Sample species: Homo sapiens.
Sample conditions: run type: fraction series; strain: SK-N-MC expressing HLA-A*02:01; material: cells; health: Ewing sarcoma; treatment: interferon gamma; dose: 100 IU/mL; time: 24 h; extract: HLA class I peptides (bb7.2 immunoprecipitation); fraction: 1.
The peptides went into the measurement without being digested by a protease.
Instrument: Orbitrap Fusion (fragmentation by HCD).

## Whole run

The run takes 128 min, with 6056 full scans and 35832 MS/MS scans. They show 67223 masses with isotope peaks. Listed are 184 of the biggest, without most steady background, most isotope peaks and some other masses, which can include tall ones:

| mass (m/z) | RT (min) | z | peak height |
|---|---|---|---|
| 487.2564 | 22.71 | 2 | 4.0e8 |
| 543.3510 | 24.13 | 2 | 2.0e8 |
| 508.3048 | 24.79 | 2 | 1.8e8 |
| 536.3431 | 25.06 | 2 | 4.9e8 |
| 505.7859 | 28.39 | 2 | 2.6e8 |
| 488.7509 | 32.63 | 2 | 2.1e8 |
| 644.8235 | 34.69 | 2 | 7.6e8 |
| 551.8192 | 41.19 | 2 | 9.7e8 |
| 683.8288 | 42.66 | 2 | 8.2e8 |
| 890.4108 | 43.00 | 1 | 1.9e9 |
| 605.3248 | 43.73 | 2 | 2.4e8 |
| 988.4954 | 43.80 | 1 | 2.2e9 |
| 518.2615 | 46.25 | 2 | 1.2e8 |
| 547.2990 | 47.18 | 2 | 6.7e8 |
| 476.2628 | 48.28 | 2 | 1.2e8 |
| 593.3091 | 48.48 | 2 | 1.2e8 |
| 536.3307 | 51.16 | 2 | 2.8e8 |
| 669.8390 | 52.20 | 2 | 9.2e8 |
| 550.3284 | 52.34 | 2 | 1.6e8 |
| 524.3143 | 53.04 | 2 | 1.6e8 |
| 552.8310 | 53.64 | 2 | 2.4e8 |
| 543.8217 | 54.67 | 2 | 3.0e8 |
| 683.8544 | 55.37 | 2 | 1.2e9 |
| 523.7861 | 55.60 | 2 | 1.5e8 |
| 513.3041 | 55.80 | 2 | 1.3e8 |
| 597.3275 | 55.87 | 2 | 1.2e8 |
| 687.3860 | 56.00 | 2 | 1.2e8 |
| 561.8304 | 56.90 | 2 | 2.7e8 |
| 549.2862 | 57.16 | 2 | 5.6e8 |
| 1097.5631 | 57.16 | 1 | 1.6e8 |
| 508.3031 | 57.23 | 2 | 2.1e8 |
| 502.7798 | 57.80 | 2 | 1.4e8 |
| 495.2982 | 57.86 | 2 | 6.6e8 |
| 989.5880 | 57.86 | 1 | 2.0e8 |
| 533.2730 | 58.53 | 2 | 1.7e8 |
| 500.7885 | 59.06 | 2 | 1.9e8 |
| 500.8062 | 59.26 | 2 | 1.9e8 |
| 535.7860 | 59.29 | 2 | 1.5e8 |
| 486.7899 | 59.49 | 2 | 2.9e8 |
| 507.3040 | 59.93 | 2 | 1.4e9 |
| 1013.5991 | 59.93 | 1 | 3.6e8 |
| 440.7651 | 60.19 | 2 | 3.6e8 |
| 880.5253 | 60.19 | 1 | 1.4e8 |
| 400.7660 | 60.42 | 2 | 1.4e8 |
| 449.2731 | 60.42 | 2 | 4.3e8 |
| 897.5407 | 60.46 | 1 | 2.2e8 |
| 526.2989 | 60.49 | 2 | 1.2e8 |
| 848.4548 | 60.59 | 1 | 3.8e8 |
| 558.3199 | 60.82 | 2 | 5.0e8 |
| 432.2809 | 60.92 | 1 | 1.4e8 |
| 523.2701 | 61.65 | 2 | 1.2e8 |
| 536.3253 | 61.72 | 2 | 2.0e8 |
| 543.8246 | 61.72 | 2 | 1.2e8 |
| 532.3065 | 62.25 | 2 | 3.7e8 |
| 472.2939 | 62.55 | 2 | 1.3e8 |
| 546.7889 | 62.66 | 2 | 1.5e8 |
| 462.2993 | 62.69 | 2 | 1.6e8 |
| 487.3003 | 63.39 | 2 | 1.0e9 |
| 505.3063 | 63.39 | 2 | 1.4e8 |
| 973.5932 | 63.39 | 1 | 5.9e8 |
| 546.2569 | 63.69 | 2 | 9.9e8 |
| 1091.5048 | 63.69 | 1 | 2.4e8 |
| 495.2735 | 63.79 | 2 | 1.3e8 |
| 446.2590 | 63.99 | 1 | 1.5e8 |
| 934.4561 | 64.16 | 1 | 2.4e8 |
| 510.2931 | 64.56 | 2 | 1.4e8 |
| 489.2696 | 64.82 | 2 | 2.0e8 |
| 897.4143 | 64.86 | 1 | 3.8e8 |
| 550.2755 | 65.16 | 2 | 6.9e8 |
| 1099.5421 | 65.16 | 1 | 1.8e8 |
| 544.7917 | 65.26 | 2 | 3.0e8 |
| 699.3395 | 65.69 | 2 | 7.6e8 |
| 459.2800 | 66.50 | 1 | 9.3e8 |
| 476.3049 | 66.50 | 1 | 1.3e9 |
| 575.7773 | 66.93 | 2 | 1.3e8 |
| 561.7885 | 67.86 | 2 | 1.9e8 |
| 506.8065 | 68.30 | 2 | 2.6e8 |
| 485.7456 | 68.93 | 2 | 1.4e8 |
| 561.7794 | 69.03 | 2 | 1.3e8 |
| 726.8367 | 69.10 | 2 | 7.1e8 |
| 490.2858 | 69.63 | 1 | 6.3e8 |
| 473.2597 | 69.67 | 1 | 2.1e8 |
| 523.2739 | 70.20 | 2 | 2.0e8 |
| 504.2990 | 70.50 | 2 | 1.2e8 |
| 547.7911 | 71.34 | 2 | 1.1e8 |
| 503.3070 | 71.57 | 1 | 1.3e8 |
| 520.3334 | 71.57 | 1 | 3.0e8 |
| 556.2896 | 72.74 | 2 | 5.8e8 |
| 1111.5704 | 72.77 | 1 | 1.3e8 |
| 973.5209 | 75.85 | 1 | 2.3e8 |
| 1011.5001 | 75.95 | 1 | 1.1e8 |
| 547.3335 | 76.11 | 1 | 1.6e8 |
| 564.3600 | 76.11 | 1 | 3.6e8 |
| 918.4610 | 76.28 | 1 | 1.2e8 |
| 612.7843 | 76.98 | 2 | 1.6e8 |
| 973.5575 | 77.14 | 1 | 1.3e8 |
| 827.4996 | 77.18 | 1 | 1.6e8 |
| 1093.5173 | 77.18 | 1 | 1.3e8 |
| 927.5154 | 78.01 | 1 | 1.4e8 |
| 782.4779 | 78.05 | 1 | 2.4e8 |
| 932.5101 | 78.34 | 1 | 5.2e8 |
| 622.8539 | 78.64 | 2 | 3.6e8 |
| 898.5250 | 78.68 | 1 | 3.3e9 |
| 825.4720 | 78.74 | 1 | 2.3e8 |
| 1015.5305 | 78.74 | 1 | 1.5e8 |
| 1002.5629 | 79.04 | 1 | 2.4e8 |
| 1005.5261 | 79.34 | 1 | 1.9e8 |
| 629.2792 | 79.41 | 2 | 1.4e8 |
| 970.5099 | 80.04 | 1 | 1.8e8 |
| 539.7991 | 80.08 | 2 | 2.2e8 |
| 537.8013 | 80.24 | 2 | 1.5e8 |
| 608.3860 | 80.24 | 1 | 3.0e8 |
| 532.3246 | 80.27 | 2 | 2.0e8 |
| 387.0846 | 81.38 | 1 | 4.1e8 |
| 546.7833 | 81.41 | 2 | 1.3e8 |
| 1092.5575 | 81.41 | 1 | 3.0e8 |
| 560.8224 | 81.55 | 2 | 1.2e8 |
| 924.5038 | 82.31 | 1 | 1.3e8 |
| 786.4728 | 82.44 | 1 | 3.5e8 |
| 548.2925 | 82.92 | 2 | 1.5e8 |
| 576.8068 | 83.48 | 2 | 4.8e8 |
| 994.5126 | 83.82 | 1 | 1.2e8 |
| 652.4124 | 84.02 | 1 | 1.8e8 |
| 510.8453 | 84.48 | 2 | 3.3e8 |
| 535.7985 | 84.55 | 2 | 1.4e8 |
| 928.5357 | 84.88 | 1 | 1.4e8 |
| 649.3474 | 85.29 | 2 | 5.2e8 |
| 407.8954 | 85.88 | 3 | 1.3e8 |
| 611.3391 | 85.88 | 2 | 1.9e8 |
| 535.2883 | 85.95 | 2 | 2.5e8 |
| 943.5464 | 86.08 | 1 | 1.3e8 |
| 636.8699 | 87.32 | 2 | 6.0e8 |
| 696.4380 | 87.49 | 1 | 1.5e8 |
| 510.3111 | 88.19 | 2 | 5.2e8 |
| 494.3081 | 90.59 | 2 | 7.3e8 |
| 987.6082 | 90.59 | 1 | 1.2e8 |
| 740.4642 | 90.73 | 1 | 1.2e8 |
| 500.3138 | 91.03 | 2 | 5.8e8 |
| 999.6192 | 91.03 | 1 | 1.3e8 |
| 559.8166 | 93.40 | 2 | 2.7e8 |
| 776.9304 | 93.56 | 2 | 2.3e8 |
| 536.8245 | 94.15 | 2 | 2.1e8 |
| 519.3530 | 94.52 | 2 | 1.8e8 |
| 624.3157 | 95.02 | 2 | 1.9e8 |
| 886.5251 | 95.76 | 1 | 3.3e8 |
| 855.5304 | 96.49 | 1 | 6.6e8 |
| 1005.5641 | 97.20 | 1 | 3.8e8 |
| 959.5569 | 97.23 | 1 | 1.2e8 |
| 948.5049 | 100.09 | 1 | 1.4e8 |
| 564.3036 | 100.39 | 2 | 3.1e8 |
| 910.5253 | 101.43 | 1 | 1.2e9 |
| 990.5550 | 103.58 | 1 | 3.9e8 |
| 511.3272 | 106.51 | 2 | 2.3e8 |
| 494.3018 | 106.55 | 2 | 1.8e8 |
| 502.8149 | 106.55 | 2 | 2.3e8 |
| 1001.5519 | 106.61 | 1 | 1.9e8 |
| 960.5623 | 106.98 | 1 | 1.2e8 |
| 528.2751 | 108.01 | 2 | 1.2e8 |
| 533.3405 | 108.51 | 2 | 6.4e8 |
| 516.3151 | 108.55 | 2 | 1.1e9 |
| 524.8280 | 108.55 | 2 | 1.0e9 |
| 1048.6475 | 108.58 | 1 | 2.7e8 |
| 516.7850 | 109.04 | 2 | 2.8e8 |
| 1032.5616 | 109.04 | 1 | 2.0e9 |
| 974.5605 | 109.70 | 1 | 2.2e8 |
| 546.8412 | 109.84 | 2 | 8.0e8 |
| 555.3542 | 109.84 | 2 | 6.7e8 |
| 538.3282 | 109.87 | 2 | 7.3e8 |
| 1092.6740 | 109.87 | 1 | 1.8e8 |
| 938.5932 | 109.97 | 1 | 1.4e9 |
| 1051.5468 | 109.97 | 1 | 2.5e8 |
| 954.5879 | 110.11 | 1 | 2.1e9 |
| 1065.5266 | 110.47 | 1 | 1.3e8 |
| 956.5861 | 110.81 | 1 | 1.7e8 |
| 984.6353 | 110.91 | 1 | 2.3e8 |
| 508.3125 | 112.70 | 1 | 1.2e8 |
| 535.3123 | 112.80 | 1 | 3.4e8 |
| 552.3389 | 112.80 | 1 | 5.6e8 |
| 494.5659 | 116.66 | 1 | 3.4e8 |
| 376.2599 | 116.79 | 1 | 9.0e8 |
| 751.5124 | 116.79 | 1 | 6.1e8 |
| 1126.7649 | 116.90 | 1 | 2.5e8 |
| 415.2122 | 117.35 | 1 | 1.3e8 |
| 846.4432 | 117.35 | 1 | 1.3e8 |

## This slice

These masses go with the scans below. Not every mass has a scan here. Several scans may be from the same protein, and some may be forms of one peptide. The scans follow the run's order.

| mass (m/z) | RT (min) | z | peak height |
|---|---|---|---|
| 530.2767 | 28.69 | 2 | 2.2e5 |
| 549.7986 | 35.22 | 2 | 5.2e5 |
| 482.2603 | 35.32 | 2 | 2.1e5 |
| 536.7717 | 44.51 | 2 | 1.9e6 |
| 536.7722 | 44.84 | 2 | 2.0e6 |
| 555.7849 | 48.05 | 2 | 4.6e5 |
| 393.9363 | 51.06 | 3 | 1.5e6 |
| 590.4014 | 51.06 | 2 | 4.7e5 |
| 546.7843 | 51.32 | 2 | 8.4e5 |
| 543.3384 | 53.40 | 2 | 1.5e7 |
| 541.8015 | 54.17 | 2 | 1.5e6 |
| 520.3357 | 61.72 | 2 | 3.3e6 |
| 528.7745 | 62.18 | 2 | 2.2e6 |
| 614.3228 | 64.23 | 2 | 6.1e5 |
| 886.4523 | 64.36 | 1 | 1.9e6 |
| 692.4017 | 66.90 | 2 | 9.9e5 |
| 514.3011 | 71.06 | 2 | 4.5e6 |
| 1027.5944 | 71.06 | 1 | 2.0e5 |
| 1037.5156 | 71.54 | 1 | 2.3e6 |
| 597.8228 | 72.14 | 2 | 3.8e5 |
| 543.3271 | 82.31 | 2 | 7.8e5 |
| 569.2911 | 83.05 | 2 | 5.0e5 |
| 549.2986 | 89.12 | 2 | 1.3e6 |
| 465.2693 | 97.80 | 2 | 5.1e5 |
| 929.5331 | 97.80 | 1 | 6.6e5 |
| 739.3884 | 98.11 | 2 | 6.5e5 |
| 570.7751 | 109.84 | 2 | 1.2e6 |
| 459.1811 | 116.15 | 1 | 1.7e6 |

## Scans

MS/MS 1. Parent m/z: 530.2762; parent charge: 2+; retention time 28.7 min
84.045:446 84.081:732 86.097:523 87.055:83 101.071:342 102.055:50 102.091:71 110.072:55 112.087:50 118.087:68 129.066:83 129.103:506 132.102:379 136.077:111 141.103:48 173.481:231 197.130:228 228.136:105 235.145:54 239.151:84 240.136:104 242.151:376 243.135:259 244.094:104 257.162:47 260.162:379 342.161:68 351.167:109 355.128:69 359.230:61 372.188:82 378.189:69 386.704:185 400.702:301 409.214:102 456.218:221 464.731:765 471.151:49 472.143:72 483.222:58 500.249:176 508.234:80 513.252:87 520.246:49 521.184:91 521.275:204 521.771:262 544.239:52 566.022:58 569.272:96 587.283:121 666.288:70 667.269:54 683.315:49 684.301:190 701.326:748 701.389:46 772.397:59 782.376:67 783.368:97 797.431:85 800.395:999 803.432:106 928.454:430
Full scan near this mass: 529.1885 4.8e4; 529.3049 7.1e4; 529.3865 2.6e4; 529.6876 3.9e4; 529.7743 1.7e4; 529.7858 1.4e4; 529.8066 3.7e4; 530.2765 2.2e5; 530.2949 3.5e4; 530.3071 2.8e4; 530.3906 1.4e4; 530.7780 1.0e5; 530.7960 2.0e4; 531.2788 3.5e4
First choice: KQDQSNVQI
Chance of being right: 0.99
Other candidates: none
Peak labels: b7 (800.40), b8²⁺ (464.73), b6 (701.33), imm. K-NH3 (84.08), imm. L/I (86.10), imm. Q-NH3 (84.05), b8 (928.45), y1 (132.10), y2 (260.16), y2-H2O (242.15), imm. Q (101.07), b7²⁺ (400.70), y2-NH3 (243.14), b8-NH3²⁺ (456.22), precursor-H2O²⁺ (521.28), b6-NH3 (684.30), b4 (500.25), b5 (587.28), b6²⁺ (351.17), VQ internal (228.14), b2-NH3 (240.14), QD internal (244.09), b7-NH3 (783.37), b5-H2O (569.27), b2-H2O (239.15), imm. N (87.06), b3 (372.19), b6-H2O²⁺ (342.16), y3 (359.23), a7 (772.40), b4-NH3 (483.22), b6-H2O (683.32), b2 (257.16)

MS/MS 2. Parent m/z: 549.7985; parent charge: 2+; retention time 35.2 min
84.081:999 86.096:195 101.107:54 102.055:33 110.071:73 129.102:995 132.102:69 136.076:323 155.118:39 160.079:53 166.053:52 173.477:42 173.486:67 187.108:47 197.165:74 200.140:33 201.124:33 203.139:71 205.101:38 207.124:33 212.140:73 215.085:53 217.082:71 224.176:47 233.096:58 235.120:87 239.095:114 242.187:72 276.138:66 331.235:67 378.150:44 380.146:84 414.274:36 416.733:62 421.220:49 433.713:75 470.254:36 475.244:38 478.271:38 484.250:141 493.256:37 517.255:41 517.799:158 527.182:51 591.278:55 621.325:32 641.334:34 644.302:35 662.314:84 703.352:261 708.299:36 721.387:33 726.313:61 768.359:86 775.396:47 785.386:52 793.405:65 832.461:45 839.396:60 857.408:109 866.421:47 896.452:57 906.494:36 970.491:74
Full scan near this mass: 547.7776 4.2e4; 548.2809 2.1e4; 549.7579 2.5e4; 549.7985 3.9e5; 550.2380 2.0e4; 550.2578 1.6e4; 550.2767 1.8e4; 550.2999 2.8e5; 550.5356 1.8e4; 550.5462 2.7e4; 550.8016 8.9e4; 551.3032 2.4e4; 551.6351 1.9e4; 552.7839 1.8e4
First choice: KLSEYM[Oxidation]KAL
Chance of being right: 0.99
Other candidates: none
Peak labels: imm. K-NH3 (84.08), imm. Y (136.08), imm. L/I (86.10), precursor-CH4SO²⁺ (517.80), b8²⁺ (484.25), y7 (857.41), b6 (768.36), SEY internal (380.15), y8 (970.49), b2 (242.19), y2 (203.14), y1 (132.10), y3 (331.24), y7-CH4SO (793.41), y7-H2O (839.40), b7 (896.45), a1 (101.11), SEYM[Oxidation] internal (527.18), b2-H2O (224.18), b7-CH4SO (832.46), b8-H2O²⁺ (475.24), y4 (478.27), y8-CH4SO (906.49), y4-CH4SO (414.27), y5 (641.33), imm. E (102.06), b5 (621.33)

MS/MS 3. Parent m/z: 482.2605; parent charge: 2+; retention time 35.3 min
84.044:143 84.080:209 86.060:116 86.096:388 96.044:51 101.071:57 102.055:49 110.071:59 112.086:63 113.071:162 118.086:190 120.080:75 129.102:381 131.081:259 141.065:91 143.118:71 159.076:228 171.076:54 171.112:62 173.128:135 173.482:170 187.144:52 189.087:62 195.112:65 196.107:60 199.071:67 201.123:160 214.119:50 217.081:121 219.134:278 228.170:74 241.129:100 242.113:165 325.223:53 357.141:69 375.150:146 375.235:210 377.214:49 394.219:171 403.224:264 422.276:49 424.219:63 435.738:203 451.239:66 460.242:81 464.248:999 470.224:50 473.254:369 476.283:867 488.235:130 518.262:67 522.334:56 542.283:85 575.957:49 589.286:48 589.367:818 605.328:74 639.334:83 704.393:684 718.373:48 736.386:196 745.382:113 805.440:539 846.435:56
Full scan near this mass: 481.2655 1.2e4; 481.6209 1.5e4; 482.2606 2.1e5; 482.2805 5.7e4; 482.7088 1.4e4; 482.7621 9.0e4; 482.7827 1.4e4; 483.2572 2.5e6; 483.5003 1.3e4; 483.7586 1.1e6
First choice: GTTDITRTV
Chance of being right: 0.99
Other candidates: none
Peak labels: y4 (476.28), y5 (589.37), y6 (704.39), y7 (805.44), imm. L/I (86.10), precursor-H2O²⁺ (473.25), y2 (219.13), y7²⁺ (403.22), a2 (131.08), b2 (159.08), y3 (375.24), y1 (118.09), y7-H2O²⁺ (394.22), b3-H2O (242.11), y2-H2O (201.12), b4 (375.15), b5 (488.24), TD internal (217.08), b7 (745.38), b2-H2O (141.07), a5 (460.24), b4-H2O (357.14), TD-H2O internal (199.07), imm. R-NH3 (112.09), TD-CO internal (189.09), b8 (846.44), b5-H2O (470.22), b6 (589.29)

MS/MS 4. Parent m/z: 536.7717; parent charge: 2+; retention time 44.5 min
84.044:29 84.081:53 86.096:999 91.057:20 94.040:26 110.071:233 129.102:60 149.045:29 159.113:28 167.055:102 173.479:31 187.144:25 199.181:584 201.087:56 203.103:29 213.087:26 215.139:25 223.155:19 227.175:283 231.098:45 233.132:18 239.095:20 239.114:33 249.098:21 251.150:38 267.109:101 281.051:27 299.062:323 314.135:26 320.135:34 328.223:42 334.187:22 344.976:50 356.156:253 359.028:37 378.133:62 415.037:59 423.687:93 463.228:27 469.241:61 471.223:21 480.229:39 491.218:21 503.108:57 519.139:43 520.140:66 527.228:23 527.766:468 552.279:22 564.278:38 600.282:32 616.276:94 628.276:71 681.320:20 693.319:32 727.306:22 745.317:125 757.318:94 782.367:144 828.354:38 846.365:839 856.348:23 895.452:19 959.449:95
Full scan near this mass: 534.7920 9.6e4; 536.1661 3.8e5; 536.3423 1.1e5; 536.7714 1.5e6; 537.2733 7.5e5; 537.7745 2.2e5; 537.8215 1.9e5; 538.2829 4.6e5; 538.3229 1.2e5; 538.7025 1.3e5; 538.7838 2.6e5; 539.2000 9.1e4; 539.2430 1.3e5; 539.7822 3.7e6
First choice: LLTEM[Oxidation]IHEA
Chance of being right: 0.99
Other candidates: none
Peak labels: imm. L/I (86.10), y7 (846.37), a2 (199.18), precursor-H2O²⁺ (527.77), b2 (227.18), y3 (356.16), imm. H (110.07), y7-CH4SO (782.37), y6 (745.32), HE internal (267.11), y8 (959.45), y5 (616.28), y7²⁺ (423.69), TEM[Oxidation] internal (378.13), y4 (469.24), y2-H2O (201.09), TE internal (231.10), b3 (328.22), y8²⁺ (480.23), IH internal (251.15), y7-H2O (828.35), HE-CO internal (239.11), TE-CO internal (203.10), imm. E-H2O (84.04), TE-H2O internal (213.09), LT-CO internal (187.14), LT internal (215.14), EM[Oxidation]IH internal (527.23), y6-H2O (727.31), y5-CH4SO (552.28), HE-H2O internal (249.10), LTEM[Oxidation] internal (491.22), y8-H2O²⁺ (471.22), y6-CH4SO (681.32), y8-CH4SO (895.45), IH-CO internal (223.16)

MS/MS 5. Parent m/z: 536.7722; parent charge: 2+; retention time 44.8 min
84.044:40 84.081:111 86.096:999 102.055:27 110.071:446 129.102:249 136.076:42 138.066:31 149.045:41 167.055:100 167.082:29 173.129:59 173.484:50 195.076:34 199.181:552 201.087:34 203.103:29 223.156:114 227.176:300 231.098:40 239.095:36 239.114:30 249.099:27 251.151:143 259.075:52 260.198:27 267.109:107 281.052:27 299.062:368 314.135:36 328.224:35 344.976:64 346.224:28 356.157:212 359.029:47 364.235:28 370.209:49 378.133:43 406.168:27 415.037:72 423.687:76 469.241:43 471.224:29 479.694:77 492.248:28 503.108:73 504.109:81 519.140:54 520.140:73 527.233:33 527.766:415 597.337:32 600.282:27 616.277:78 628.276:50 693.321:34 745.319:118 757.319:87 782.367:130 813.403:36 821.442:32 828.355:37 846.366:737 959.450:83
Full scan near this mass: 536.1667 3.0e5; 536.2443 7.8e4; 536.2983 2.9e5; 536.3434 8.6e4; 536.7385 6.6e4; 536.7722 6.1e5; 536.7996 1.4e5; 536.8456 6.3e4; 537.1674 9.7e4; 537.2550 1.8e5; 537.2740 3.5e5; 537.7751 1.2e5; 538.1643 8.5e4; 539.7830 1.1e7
Same precursor as scan 4 and at about the same time. Shared peaks include scan 4's b3, y3, y4, y5, y6, y7, y7²⁺ and y8.
First choice: LLTEM[Oxidation]IHEA
Chance of being right: 0.99
Other candidates: none
Peak labels: imm. L/I (86.10), y7 (846.37), a2 (199.18), imm. H (110.07), precursor-H2O²⁺ (527.77), b2 (227.18), y3 (356.16), IH internal (251.15), y7-CH4SO (782.37), y6 (745.32), IH-CO internal (223.16), HE internal (267.11), y8 (959.45), y5 (616.28), y7²⁺ (423.69), y4 (469.24), TEM[Oxidation] internal (378.13), imm. E-H2O (84.04), TE internal (231.10), y7-H2O (828.36), b3 (328.22), y2-H2O (201.09), EM[Oxidation]IH internal (527.23), HE-CO internal (239.11), TE-CO internal (203.10), y8-H2O²⁺ (471.22), b8²⁺ (492.25), imm. E (102.06), HE-H2O internal (249.10)

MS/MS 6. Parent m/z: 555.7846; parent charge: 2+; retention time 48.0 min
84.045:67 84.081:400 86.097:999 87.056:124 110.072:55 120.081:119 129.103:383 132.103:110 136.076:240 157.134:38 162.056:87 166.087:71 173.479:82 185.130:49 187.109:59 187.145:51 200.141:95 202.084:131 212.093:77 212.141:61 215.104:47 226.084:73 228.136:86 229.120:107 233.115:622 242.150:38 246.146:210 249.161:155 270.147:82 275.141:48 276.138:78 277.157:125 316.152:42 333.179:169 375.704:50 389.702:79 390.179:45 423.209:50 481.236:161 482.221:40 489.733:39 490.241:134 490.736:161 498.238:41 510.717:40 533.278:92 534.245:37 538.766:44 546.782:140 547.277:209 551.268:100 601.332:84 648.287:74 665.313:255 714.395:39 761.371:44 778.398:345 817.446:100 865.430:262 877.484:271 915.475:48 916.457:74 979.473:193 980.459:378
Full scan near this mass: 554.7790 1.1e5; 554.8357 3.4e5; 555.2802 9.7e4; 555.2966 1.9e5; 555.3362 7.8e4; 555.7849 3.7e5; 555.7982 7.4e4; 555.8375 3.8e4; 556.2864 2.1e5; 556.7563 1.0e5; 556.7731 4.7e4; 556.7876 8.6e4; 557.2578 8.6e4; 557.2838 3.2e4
First choice: KM[Oxidation]FQNISNI
Chance of being right: 0.99
Other candidates: none
Peak labels: imm. L/I (86.10), imm. K-NH3 (84.08), b6 (778.40), b7 (865.43), b5 (665.31), y2 (246.15), precursor-NH3²⁺ (547.28), b8 (979.47), y3 (333.18), b8-H2O²⁺ (481.24), precursor-H2O²⁺ (546.78), b8²⁺ (490.24), SN internal (202.08), imm. N (87.06), imm. F (120.08), y1 (132.10), y2-NH3 (229.12), b4 (551.27), y2-H2O (228.14), b6²⁺ (389.70), b2 (276.14), b5-NH3 (648.29), imm. Q-NH3 (84.05), b2-CH4SO (212.14), b3 (423.21), b8-CH4SO (915.48), FQN internal (390.18), b6-NH3 (761.37), y3-NH3 (316.15), b6-CH4SO (714.40), b4-NH3 (534.25)

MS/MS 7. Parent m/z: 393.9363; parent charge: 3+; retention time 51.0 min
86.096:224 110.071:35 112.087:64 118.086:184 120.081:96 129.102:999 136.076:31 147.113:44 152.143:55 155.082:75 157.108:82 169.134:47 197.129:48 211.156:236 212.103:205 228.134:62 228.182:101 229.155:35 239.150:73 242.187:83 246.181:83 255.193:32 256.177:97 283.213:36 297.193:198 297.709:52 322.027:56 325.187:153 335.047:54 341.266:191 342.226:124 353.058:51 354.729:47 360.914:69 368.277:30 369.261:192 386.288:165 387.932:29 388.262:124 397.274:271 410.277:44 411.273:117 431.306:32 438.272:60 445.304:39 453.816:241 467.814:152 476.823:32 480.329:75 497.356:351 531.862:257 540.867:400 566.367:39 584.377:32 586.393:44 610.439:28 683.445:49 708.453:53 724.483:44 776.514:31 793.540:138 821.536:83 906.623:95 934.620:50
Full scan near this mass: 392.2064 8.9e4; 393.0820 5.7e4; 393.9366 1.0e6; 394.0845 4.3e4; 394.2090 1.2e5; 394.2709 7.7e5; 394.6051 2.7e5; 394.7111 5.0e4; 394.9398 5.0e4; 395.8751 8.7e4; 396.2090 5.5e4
First choice: RVLKPGGLLKV
Chance of being right: 0.99
Other candidates: none
Peak labels: b4 (497.36), b10²⁺ (531.86), imm. L/I (86.10), PGG internal (212.10), b3 (369.26), a3 (341.27), y1 (118.09), PGGL internal (325.19), b9²⁺ (467.81), a8 (793.54), precursor-NH3³⁺ (388.26), y7²⁺ (342.23), b8²⁺ (411.27), a2 (228.18), b2 (256.18), b2-NH3²⁺ (120.08), a9 (906.62), b8 (821.54), y2 (246.18), b4-NH3 (480.33), b2-NH3 (239.15), imm. R-NH3 (112.09), GGL internal (228.13), PGGLL internal (438.27), b7 (708.45), b5²⁺ (297.71), b9 (934.62), y7 (683.45), b7²⁺ (354.73), y6 (586.39), PGGLLK internal (566.37), y2-NH3 (229.16), precursor-H2O³⁺ (387.93)

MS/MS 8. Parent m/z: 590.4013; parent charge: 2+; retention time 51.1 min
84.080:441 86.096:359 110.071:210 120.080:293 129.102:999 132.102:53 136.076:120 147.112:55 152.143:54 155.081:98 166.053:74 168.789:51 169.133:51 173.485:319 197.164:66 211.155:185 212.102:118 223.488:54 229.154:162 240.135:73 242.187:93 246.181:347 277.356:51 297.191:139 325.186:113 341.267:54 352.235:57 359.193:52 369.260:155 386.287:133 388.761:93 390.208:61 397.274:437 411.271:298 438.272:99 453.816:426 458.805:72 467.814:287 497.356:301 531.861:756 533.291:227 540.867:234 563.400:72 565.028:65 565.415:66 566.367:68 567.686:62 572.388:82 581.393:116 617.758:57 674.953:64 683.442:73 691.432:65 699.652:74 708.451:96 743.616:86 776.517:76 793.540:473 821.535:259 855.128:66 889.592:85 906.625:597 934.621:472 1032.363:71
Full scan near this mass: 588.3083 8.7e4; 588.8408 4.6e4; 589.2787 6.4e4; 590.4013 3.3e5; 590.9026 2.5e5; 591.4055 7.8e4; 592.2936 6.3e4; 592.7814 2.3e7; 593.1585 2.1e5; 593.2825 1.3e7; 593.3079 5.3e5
The same neutral mass as scan 7, at another charge and at about the same time. Recurring here: scan 7's b7, b8, b8²⁺, b9, b9²⁺, b10²⁺, y2 and y7.
First choice: RVLKPGGLLKV
Chance of being right: 0.99
Other candidates: none
Peak labels: b10²⁺ (531.86), a9 (906.63), a8 (793.54), b9 (934.62), imm. K-NH3 (84.08), imm. L/I (86.10), y2 (246.18), b4 (497.36), b8²⁺ (411.27), b9²⁺ (467.81), b8 (821.54), y2-NH3 (229.15), b3 (369.26), PGG internal (212.10), precursor-H2O²⁺ (581.39), PGGL internal (325.19), PGGLL internal (438.27), b7 (708.45), y7 (683.44), b9-H2O²⁺ (458.81), PGGLLK internal (566.37), b3-NH3 (352.24), a3 (341.27)

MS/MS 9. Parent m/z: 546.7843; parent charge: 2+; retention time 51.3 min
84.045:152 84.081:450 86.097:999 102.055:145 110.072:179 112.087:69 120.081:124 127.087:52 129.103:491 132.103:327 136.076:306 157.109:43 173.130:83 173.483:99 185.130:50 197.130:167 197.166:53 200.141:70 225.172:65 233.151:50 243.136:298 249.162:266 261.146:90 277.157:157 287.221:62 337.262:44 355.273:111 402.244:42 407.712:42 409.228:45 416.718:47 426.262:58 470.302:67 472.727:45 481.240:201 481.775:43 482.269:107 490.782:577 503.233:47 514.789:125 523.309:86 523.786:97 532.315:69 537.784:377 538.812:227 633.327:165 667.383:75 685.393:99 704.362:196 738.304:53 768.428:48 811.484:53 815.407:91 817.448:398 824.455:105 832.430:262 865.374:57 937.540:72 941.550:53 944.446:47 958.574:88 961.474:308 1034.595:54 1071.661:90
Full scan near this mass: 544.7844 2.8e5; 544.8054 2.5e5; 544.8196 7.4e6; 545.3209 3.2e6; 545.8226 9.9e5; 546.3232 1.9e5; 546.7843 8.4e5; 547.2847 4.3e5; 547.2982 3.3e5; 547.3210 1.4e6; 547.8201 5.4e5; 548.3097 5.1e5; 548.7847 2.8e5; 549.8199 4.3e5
First choice: KLLDNTM[Oxidation]EI
Chance of being right: 0.99
Other candidates: none
Peak labels: imm. L/I (86.10), imm. K-NH3 (84.08), precursor-H2O²⁺ (537.78), y1 (132.10), b8 (961.47), y2-H2O (243.14), b7 (832.43), b8²⁺ (481.24), imm. E-H2O (84.05), imm. E (102.06), precursor-CH4SO²⁺ (514.79), b3 (355.27), b6 (685.39), b7-NH3 (815.41), y2 (261.15), b6-H2O (667.38), b4 (470.30), y6 (738.30), b7-CH4SO (768.43), b8-NH3 (944.45), b7²⁺ (416.72), b8-NH3²⁺ (472.73), b3-H2O (337.26), b7-H2O²⁺ (407.71)

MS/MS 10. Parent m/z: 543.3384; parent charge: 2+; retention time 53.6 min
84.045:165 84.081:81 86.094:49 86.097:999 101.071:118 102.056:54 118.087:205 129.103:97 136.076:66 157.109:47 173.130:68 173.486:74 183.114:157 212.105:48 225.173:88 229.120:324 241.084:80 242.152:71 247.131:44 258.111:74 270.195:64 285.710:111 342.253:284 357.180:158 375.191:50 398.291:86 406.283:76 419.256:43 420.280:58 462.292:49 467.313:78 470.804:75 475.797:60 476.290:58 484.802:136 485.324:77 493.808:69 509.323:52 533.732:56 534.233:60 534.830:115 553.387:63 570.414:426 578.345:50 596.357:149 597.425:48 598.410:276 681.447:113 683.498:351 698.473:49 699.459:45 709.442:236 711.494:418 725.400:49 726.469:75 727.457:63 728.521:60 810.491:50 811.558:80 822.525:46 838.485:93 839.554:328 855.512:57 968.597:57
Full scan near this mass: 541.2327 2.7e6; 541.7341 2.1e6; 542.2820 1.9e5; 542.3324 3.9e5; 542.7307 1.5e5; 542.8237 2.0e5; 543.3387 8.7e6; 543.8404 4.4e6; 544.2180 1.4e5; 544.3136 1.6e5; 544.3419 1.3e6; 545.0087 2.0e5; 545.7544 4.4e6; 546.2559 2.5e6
First choice: RLKSIIQEV
Chance of being right: 0.99
Other candidates: none
Peak labels: imm. L/I (86.10), a5 (570.41), b6 (711.49), a6 (683.50), b7 (839.55), y2-H2O (229.12), b5 (598.41), y1 (118.09), imm. E-H2O (84.05), y3-H2O (357.18), b8²⁺ (484.80), imm. Q (101.07), precursor-NH3²⁺ (534.83), b3 (398.29), imm. K-NH3 (84.08), a7 (811.56), b4-H2O (467.31), b4 (485.32), QE internal (258.11), IQ internal (242.15), b2 (270.20), b8-H2O²⁺ (475.80), b7²⁺ (420.28), b8-NH3²⁺ (476.29), b8 (968.60), imm. E (102.06), y3 (375.19), b7-NH3 (822.53), y2 (247.13)

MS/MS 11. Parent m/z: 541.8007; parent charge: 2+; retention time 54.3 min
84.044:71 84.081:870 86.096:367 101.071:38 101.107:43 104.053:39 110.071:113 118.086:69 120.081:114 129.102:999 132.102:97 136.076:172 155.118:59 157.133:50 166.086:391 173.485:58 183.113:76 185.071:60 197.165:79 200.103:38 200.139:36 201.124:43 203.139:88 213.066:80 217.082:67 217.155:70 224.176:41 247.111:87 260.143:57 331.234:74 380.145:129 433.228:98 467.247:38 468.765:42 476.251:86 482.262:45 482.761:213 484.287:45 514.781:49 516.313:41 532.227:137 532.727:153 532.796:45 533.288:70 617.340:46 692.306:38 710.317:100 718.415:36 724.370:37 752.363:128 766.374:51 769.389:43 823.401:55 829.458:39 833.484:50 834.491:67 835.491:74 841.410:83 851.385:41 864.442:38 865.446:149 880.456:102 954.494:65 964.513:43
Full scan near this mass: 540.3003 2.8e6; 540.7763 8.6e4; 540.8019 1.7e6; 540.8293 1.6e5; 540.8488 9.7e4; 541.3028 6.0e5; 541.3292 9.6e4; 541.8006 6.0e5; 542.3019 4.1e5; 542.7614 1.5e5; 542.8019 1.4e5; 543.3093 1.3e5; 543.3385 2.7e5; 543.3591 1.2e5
Relative to scan 2, the neutral mass is about 16.00 Da lighter. Recurring here: that scan's y1, y2 and y3. Shifted by that mass, divided by the ion's charge: that scan's b6 to 752.36, b7 to 880.46, b8²⁺ to 476.25, y7 to 841.41, y8 to 954.49.
First choice: KLSEYMKAL
Chance of being right: 0.99
Other candidates: none
Peak labels: imm. K-NH3 (84.08), imm. L/I (86.10), imm. Y (136.08), SEY internal (380.15), b6 (752.36), b7 (880.46), y1 (132.10), y2 (203.14), b8²⁺ (476.25), y7 (841.41), y3 (331.23), imm. E-H2O (84.04), precursor-NH3²⁺ (533.29), y8 (954.49), y7-H2O (823.40), precursor-H2O²⁺ (532.80), a1 (101.11), b2-H2O (224.18), imm. M (104.05), b8-H2O²⁺ (467.25), a6 (724.37)

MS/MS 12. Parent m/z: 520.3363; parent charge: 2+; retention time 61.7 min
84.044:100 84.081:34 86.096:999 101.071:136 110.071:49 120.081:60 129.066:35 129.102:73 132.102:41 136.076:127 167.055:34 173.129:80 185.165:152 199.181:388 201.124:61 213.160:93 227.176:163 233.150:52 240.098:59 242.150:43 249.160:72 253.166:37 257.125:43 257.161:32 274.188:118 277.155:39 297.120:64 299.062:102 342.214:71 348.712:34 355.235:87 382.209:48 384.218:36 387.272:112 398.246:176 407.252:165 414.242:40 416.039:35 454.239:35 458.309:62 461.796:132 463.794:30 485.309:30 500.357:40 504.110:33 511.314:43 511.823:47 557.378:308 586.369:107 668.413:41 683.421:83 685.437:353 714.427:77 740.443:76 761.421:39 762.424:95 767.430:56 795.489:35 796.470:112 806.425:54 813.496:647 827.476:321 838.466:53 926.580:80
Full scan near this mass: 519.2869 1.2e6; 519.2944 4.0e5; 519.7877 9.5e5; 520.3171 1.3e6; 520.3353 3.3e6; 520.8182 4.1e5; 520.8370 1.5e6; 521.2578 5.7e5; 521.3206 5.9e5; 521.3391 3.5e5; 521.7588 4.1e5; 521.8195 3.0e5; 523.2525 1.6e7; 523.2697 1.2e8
First choice: IIQQGLIRV
Chance of being right: 0.99
Other candidates: none
Peak labels: imm. L/I (86.10), y7 (813.50), a2 (199.18), y6 (685.44), y5 (557.38), y7²⁺ (407.25), b2 (227.18), imm. Q (101.07), b8²⁺ (461.80), y2 (274.19), y7-NH3 (796.47), y3 (387.27), imm. Q-NH3 (84.04), b3 (355.24), y8 (926.58), precursor-NH3²⁺ (511.82), IQ internal (242.15), QQ internal (257.13), y6-NH3 (668.41), y4 (500.36), y2-NH3 (257.16), y8²⁺ (463.79)

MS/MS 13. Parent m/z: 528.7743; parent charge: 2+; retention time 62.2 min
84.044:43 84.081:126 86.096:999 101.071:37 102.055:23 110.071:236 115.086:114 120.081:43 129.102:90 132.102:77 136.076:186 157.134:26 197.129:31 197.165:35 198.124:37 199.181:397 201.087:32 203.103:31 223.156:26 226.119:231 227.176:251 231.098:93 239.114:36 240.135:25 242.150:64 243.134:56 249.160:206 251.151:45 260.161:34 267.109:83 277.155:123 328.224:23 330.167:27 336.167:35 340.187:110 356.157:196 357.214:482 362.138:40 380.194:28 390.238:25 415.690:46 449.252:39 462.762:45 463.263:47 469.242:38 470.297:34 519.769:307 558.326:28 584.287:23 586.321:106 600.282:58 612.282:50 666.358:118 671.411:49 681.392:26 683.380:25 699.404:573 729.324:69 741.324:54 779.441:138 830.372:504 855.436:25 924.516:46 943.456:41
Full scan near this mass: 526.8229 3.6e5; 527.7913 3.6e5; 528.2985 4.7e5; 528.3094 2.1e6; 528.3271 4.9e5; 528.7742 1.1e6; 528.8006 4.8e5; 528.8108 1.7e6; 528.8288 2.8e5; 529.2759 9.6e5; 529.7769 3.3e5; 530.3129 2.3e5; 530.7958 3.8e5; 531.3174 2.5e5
Against scan 4, the neutral mass is about 15.99 Da lighter. The peaks in common include that scan's b2, b3, y3 and y4. Moved by the same mass, divided by the ion's charge: scan 4's y5 to 600.28, y6 to 729.32, y7 to 830.37, y7²⁺ to 415.69, y8 to 943.46.
First choice: LLTEMIHEA
Chance of being right: 0.99
Other candidates: none
Peak labels: imm. L/I (86.10), y7 (830.37), a2 (199.18), precursor-H2O²⁺ (519.77), b2 (227.18), imm. H (110.07), y4-H2O²⁺ (226.12), y3 (356.16), TE internal (231.10), HE internal (267.11), y6 (729.32), y5 (600.28), y7²⁺ (415.69), IH internal (251.15), imm. E-H2O (84.04), y8 (943.46), TEM internal (362.14), y4 (469.24), HE-CO internal (239.11), y2-H2O (201.09), TE-CO internal (203.10), IHE internal (380.19), IH-CO internal (223.16), b6-H2O (683.38), b3 (328.22), imm. E (102.06)

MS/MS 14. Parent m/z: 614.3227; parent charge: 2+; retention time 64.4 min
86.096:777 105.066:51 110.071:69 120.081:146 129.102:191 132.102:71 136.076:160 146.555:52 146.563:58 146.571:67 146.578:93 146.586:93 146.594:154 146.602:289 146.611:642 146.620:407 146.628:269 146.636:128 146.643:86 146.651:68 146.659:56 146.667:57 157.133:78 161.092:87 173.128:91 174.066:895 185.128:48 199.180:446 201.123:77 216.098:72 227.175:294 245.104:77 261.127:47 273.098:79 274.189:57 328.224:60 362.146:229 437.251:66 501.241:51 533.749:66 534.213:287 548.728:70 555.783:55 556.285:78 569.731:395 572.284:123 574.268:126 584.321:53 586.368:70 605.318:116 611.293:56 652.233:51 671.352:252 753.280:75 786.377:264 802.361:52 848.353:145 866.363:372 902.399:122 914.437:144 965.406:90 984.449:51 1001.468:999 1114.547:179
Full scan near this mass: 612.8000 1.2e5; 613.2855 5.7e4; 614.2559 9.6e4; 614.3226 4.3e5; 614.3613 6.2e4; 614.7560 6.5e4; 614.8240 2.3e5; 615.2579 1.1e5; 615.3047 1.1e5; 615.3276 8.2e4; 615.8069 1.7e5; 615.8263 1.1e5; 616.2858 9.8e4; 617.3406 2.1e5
First choice: ILSQDSFYRV
Chance of being right: 0.99
Other candidates: none
Peak labels: y8 (1001.47), imm. L/I (86.10), a2 (199.18), b2 (227.18), y6 (786.38), y5 (671.35), y9 (1114.55), imm. Y (136.08), imm. F (120.08), y7 (914.44), precursor-H2O²⁺ (605.32), y3 (437.25), y2 (274.19), b9²⁺ (555.78), y4 (584.32), y8-NH3 (984.45), y8²⁺ (501.24)

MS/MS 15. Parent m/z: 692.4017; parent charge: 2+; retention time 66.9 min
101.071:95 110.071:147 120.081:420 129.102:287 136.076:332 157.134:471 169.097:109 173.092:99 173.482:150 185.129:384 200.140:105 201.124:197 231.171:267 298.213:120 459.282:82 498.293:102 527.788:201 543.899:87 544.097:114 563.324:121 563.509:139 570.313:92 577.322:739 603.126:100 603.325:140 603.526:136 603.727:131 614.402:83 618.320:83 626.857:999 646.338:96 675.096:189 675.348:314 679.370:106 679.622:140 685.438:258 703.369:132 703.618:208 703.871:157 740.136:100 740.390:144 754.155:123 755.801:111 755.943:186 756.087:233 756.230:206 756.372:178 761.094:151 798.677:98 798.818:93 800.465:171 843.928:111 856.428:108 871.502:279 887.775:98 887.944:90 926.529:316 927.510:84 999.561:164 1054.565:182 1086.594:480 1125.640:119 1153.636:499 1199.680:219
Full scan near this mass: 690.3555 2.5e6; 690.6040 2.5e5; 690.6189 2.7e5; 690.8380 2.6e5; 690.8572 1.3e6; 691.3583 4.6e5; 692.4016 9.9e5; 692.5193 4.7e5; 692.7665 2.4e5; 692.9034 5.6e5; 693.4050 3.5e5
First choice: AILSQADARQVVL
Chance of being right: 0.99
Other candidates: none
Peak labels: b12²⁺ (626.86), b11²⁺ (577.32), b11 (1153.64), y10 (1086.59), a2 (157.13), b2 (185.13), y8 (871.50), y2 (231.17), y6 (685.44), y11 (1199.68), b10²⁺ (527.79), LS internal (201.12), b10 (1054.57), y7 (800.47), y9 (999.56), b3 (298.21), a11 (1125.64), imm. Q (101.07), y5 (614.40)

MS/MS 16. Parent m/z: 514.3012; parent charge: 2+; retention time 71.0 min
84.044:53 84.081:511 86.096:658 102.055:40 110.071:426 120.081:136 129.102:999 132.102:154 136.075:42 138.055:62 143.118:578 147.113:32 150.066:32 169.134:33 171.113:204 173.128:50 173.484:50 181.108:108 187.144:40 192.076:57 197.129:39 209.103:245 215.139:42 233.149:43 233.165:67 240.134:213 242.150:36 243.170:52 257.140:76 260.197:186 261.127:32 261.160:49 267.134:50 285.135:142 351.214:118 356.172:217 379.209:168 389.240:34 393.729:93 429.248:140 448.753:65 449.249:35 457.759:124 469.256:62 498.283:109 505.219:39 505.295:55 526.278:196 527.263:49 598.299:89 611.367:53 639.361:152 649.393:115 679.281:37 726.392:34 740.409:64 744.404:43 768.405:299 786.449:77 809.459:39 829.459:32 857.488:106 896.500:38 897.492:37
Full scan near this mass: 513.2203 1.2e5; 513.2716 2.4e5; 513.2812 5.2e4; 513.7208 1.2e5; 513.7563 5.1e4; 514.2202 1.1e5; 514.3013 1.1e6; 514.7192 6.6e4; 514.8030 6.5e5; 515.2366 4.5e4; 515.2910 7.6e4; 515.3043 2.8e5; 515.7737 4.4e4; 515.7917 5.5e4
First choice: GIAHFLEKL
Chance of being right: 0.99
Other candidates: none
Peak labels: imm. L/I (86.10), a2 (143.12), imm. K-NH3 (84.08), imm. H (110.07), b7 (768.41), AH internal (209.10), AHF internal (356.17), b2 (171.11), b5 (526.28), y2 (260.20), b4 (379.21), y1 (132.10), b6 (639.36), HF internal (285.14), y7²⁺ (429.25), imm. F (120.08), a4 (351.21), y5 (649.39), a5 (498.28), AH-CO internal (181.11), y7 (857.49), y6²⁺ (393.73), y6 (786.45), HF-CO internal (257.14), FL-CO internal (233.17), b8²⁺ (448.75), a7 (740.41), IAHF internal (469.26), precursor-H2O²⁺ (505.30), imm. E-H2O (84.04), a6 (611.37), y2-NH3 (243.17), FL internal (261.16), HFLE internal (527.26), imm. E (102.06), b8 (896.50), b3 (242.15), y3 (389.24)

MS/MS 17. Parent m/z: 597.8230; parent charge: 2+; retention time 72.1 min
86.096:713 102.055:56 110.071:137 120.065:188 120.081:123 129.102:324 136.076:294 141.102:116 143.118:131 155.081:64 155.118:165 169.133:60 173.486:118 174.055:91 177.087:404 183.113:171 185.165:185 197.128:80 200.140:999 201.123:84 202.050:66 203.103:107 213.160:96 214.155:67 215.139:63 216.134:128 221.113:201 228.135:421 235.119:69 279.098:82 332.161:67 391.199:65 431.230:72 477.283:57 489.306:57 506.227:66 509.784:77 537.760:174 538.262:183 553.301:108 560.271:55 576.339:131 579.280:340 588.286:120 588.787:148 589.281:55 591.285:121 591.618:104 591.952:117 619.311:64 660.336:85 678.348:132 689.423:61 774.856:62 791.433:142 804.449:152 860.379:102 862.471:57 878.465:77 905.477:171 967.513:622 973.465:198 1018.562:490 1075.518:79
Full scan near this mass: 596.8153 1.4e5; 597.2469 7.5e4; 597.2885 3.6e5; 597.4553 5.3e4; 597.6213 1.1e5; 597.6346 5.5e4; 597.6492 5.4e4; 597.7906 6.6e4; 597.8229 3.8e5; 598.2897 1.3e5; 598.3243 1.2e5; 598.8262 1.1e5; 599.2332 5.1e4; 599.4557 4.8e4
First choice: NIYDISKAISA
Chance of being right: 0.99
Other candidates: none
Peak labels: a2 (200.14), imm. L/I (86.10), y9 (967.51), b9 (1018.56), b2 (228.14), y2 (177.09), imm. Y (136.08), b8 (905.48), IS-H2O internal (183.11), y8 (804.45), y6 (576.34), SK internal (216.13), b10²⁺ (553.30), IS internal (201.12), YD internal (279.10), b9²⁺ (509.78), b4 (506.23), b3 (391.20), b5 (619.31), y7 (689.42), y5 (489.31)

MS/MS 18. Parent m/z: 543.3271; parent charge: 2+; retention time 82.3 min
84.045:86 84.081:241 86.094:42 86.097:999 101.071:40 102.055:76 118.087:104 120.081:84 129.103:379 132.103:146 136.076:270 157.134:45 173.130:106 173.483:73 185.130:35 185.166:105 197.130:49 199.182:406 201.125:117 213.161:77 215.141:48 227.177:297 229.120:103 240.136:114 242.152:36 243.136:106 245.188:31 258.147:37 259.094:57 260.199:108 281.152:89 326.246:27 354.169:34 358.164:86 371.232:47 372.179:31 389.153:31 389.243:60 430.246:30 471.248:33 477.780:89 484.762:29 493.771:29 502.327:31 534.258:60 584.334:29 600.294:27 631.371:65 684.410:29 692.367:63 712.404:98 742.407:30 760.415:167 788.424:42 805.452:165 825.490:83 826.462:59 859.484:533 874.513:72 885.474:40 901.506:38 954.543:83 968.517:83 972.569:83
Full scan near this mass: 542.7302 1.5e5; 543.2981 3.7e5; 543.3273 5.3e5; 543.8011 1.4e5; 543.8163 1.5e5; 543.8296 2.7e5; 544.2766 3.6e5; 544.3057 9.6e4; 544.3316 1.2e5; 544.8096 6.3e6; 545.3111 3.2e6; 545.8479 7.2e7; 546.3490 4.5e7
First choice: LLVEEIEKL
Chance of being right: 0.95
Other candidates: none
Peak labels: imm. L/I (86.10), y7 (859.48), a2 (199.18), b2 (227.18), imm. K-NH3 (84.08), y6 (760.42), y1 (132.10), VE-CO internal (201.13), EK-H2O internal (240.14), y2 (260.20), EI internal (243.14), LV-CO internal (185.17), VE internal (229.12), b8²⁺ (477.78), VEE internal (358.16), imm. E-H2O (84.05), y8 (972.57), LV internal (213.16), imm. E (102.06), y5 (631.37), y3 (389.24), b7 (826.46), EE internal (259.09), EI-CO internal (215.14), y3-H2O (371.23), EK internal (258.15), EEI-H2O internal (354.17), LVEE internal (471.25), EEI internal (372.18), y4 (502.33), y7²⁺ (430.25), y6-H2O (742.41), b5 (584.33), b3 (326.25)

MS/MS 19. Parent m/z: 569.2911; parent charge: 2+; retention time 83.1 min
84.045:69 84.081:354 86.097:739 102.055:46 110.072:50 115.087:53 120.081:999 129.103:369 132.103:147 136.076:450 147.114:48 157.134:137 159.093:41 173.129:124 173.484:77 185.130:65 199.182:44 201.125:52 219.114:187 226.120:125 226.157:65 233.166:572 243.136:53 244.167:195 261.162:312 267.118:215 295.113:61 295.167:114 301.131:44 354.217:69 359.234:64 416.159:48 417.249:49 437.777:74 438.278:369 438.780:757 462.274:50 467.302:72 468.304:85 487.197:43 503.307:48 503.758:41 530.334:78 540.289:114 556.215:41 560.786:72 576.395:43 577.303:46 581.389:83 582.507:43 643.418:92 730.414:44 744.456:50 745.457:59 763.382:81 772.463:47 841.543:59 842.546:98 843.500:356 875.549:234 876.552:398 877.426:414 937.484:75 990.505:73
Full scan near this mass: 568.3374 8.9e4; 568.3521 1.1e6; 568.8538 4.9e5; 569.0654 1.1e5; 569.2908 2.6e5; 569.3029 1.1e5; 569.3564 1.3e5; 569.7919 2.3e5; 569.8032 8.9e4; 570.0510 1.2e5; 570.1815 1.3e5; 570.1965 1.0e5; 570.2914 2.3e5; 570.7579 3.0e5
First choice: FLNWDAFPK
Chance of being right: 0.99
Other candidates: none
Peak labels: imm. F (120.08), imm. L/I (86.10), a2 (233.17), y7 (877.43), y1-H2O (129.10), imm. K-NH3 (84.08), b2 (261.16), y2 (244.17), y6 (763.38), y8 (990.51), precursor-NH3²⁺ (560.79), y2-H2O (226.16), y4 (462.27), y1 (147.11), NWD internal (416.16), y5 (577.30), NWDA internal (487.20), imm. W (159.09)

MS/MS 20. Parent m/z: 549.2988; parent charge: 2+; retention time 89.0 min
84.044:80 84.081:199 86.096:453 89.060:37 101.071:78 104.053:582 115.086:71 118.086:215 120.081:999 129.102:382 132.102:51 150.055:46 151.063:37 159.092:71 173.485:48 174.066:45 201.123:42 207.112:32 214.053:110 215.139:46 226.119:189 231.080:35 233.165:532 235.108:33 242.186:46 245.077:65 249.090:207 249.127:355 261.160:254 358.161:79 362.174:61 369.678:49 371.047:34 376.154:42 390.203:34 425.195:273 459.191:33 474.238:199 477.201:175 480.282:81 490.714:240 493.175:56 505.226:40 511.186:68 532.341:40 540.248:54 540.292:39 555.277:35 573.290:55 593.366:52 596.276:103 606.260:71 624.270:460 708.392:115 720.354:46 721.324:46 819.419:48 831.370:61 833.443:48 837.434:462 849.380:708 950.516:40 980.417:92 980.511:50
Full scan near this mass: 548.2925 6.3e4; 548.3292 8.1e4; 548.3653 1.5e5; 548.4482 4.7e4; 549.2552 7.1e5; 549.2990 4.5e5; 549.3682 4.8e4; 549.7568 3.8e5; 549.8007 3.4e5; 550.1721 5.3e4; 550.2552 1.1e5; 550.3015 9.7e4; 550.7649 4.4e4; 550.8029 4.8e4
First choice: FLEDLKSFV
Chance of being right: 0.99
Other candidates: none
Peak labels: imm. F (120.08), a2 (233.17), y7 (837.43), imm. L/I (86.10), b2 (261.16), y1 (118.09), imm. K-NH3 (84.08), y6 (708.39), y4 (480.28), imm. E-H2O (84.04), LED internal (358.16), y5 (593.37), b8 (980.51), b7 (833.44), y7-H2O (819.42), y8 (950.52), b4 (505.23), precursor-H2O²⁺ (540.29), b3 (390.20)
Further peaks fit a co-eluting peptide: TM[Oxidation]IDFPQMV (2+), giving b2 (249.09), y2 (249.13), b3 (362.17), y4 (474.24), b4 (477.20), b5 (624.27), b6 (721.32), b7 (849.38), b8 (980.42)

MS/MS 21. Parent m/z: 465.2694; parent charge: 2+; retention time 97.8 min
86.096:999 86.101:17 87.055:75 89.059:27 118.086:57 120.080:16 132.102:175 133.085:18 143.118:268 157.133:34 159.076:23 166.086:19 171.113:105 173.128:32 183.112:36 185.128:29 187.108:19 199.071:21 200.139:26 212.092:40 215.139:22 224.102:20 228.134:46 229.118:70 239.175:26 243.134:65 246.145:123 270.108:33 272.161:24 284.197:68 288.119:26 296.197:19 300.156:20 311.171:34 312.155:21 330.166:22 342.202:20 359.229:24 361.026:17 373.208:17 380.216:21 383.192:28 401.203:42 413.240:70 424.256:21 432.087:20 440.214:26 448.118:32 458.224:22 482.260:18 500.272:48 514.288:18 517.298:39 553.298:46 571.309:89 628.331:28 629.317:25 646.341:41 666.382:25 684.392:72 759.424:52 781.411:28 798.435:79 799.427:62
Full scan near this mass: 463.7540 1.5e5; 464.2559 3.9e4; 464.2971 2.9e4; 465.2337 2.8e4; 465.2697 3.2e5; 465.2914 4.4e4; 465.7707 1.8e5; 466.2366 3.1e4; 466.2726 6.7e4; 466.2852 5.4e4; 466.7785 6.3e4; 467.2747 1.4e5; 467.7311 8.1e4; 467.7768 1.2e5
First choice: GLIESALNL
Chance of being right: 0.99
Other candidates: none
Peak labels: imm. L/I (86.10), a2 (143.12), y1 (132.10), y2 (246.15), b2 (171.11), b6 (571.31), b8 (798.44), imm. N (87.06), b7 (684.39), y2-NH3 (229.12), b4 (413.24), b3 (284.20), IE internal (243.13), y7 (759.42), b5 (500.27), y2-H2O (228.13), b6-H2O (553.30), IESA internal (401.20), y6 (646.34), y5 (517.30), AL-CO internal (157.13), ESA-H2O internal (270.11), AL internal (185.13), y6-H2O (628.33), b8-NH3 (781.41), ESA internal (288.12), y6-NH3 (629.32), b7-H2O (666.38), y3 (359.23), SAL internal (272.16), SA internal (159.08), IES internal (330.17), IE-CO internal (215.14), IES-H2O internal (312.16), y3-NH3 (342.20), b5-H2O (482.26)

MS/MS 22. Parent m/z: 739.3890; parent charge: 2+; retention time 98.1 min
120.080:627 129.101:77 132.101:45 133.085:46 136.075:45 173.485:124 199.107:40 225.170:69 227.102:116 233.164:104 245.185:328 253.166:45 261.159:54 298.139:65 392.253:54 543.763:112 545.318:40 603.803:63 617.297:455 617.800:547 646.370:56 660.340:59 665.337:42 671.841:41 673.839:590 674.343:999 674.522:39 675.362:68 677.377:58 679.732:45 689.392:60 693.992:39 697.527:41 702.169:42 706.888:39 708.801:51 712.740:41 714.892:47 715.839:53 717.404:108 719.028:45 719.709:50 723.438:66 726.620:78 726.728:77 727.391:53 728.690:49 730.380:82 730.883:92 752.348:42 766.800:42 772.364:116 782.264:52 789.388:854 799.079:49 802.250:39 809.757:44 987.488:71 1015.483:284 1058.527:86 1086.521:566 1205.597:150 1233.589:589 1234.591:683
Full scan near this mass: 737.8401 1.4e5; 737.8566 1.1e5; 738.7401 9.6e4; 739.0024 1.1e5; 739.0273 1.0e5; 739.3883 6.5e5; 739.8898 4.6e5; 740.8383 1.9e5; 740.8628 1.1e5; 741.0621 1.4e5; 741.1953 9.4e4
First choice: RLFQEDPEAFLL
Chance of being right: 0.99
Other candidates: none
Peak labels: b6 (789.39), b10 isotope (1234.59), imm. F (120.08), b11²⁺ (673.84), b10 (1233.59), b9 (1086.52), b10²⁺ isotope (617.80), b10²⁺ (617.30), y2 (245.19), b8 (1015.48), a10 (1205.60), PE internal (227.10), b6-NH3 (772.36), b9²⁺ (543.76), LF-CO internal (233.16), precursor-H2O²⁺ isotope (730.88), a9 (1058.53), precursor-H2O²⁺ (730.38), a8 (987.49), PEA internal (298.14), y6 (689.39), y3 (392.25), LF internal (261.16), y1 (132.10), b2-NH3 (253.17), b4 (545.32), PE-CO internal (199.11)

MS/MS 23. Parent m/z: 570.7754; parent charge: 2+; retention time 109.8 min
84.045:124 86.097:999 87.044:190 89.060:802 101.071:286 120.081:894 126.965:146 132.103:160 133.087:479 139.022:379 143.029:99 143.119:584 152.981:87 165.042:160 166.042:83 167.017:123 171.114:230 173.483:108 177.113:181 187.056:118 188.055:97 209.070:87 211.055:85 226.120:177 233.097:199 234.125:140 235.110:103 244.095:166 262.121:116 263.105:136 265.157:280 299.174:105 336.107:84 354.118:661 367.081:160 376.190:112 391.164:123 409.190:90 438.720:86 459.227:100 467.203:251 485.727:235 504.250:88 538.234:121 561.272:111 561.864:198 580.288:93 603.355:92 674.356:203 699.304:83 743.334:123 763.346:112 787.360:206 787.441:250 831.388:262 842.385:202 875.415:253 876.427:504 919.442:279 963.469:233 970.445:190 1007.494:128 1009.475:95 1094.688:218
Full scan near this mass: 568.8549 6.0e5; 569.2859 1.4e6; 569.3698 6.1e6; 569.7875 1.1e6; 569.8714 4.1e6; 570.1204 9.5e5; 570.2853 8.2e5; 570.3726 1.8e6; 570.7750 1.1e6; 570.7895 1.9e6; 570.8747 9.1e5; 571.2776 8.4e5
First choice: not identified

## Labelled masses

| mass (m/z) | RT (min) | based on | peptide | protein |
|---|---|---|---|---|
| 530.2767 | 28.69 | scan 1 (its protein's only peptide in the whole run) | KQDQSNVQI | KNL1 (rests on one peptide) |
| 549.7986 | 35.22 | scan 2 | KLSEYM[Oxidation]KAL | RUFY3 |
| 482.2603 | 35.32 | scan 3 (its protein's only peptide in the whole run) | GTTDITRTV | XPNPEP2 (rests on one peptide) |
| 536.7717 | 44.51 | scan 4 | LLTEM[Oxidation]IHEA | PMPCA |
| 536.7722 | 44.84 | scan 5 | LLTEM[Oxidation]IHEA | PMPCA |
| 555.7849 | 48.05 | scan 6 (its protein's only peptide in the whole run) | KM[Oxidation]FQNISNI | GPRASP2 (rests on one peptide) |
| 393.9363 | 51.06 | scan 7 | RVLKPGGLLKV | RRP8 |
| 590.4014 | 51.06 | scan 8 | RVLKPGGLLKV | RRP8 |
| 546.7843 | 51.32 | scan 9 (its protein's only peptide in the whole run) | KLLDNTM[Oxidation]EI | FARP2 (rests on one peptide) |
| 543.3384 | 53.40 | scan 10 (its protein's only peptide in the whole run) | RLKSIIQEV | TMX3 (rests on one peptide) |
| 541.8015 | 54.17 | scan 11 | KLSEYMKAL | RUFY3 |
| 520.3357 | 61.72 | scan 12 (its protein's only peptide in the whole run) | IIQQGLIRV | GATAD2A (rests on one peptide) |
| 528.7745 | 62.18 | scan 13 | LLTEMIHEA | PMPCA |
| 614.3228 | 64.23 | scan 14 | ILSQDSFYRV | UCK2 |
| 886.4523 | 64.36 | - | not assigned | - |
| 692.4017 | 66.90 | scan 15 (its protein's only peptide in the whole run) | AILSQADARQVVL | GNL3 (rests on one peptide) |
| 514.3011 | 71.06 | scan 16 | GIAHFLEKL | PMPCA |
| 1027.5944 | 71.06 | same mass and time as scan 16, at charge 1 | GIAHFLEKL | PMPCA |
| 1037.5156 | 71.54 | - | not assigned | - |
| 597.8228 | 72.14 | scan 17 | NIYDISKAISA | MTA1 |
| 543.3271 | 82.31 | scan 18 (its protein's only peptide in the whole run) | LLVEEIEKL | IQCG (rests on one peptide) |
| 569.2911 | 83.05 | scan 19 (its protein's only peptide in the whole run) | FLNWDAFPK | KRTDAP (or a close relative) (rests on one peptide) |
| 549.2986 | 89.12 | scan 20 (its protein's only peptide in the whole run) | FLEDLKSFV | C1QBP (rests on one peptide) |
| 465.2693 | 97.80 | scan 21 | GLIESALNL | RUFY3 |
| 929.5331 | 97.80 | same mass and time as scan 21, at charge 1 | GLIESALNL | RUFY3 |
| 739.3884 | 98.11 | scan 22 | RLFQEDPEAFLL | RRP8 |
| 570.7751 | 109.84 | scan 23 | not assigned | - |
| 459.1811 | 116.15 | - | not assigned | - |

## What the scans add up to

- Scans 2, 11 and 21: 2 peptides of Protein RUFY3 (RUFY3, Q7L099). These scans cover residues 82-90 and 175-183 of its 469 residues.
- Scans 4, 5, 13 and 16: 2 peptides of Mitochondrial-processing peptidase subunit alpha (PMPCA, Q10713). These scans cover residues 107-115 and 204-212 of its 525 residues.
- Scans 7, 8 and 22: 2 peptides of Ribosomal RNA-processing protein 8 (RRP8, O43159). These scans cover residues 268-279 and 380-390 of its 456 residues.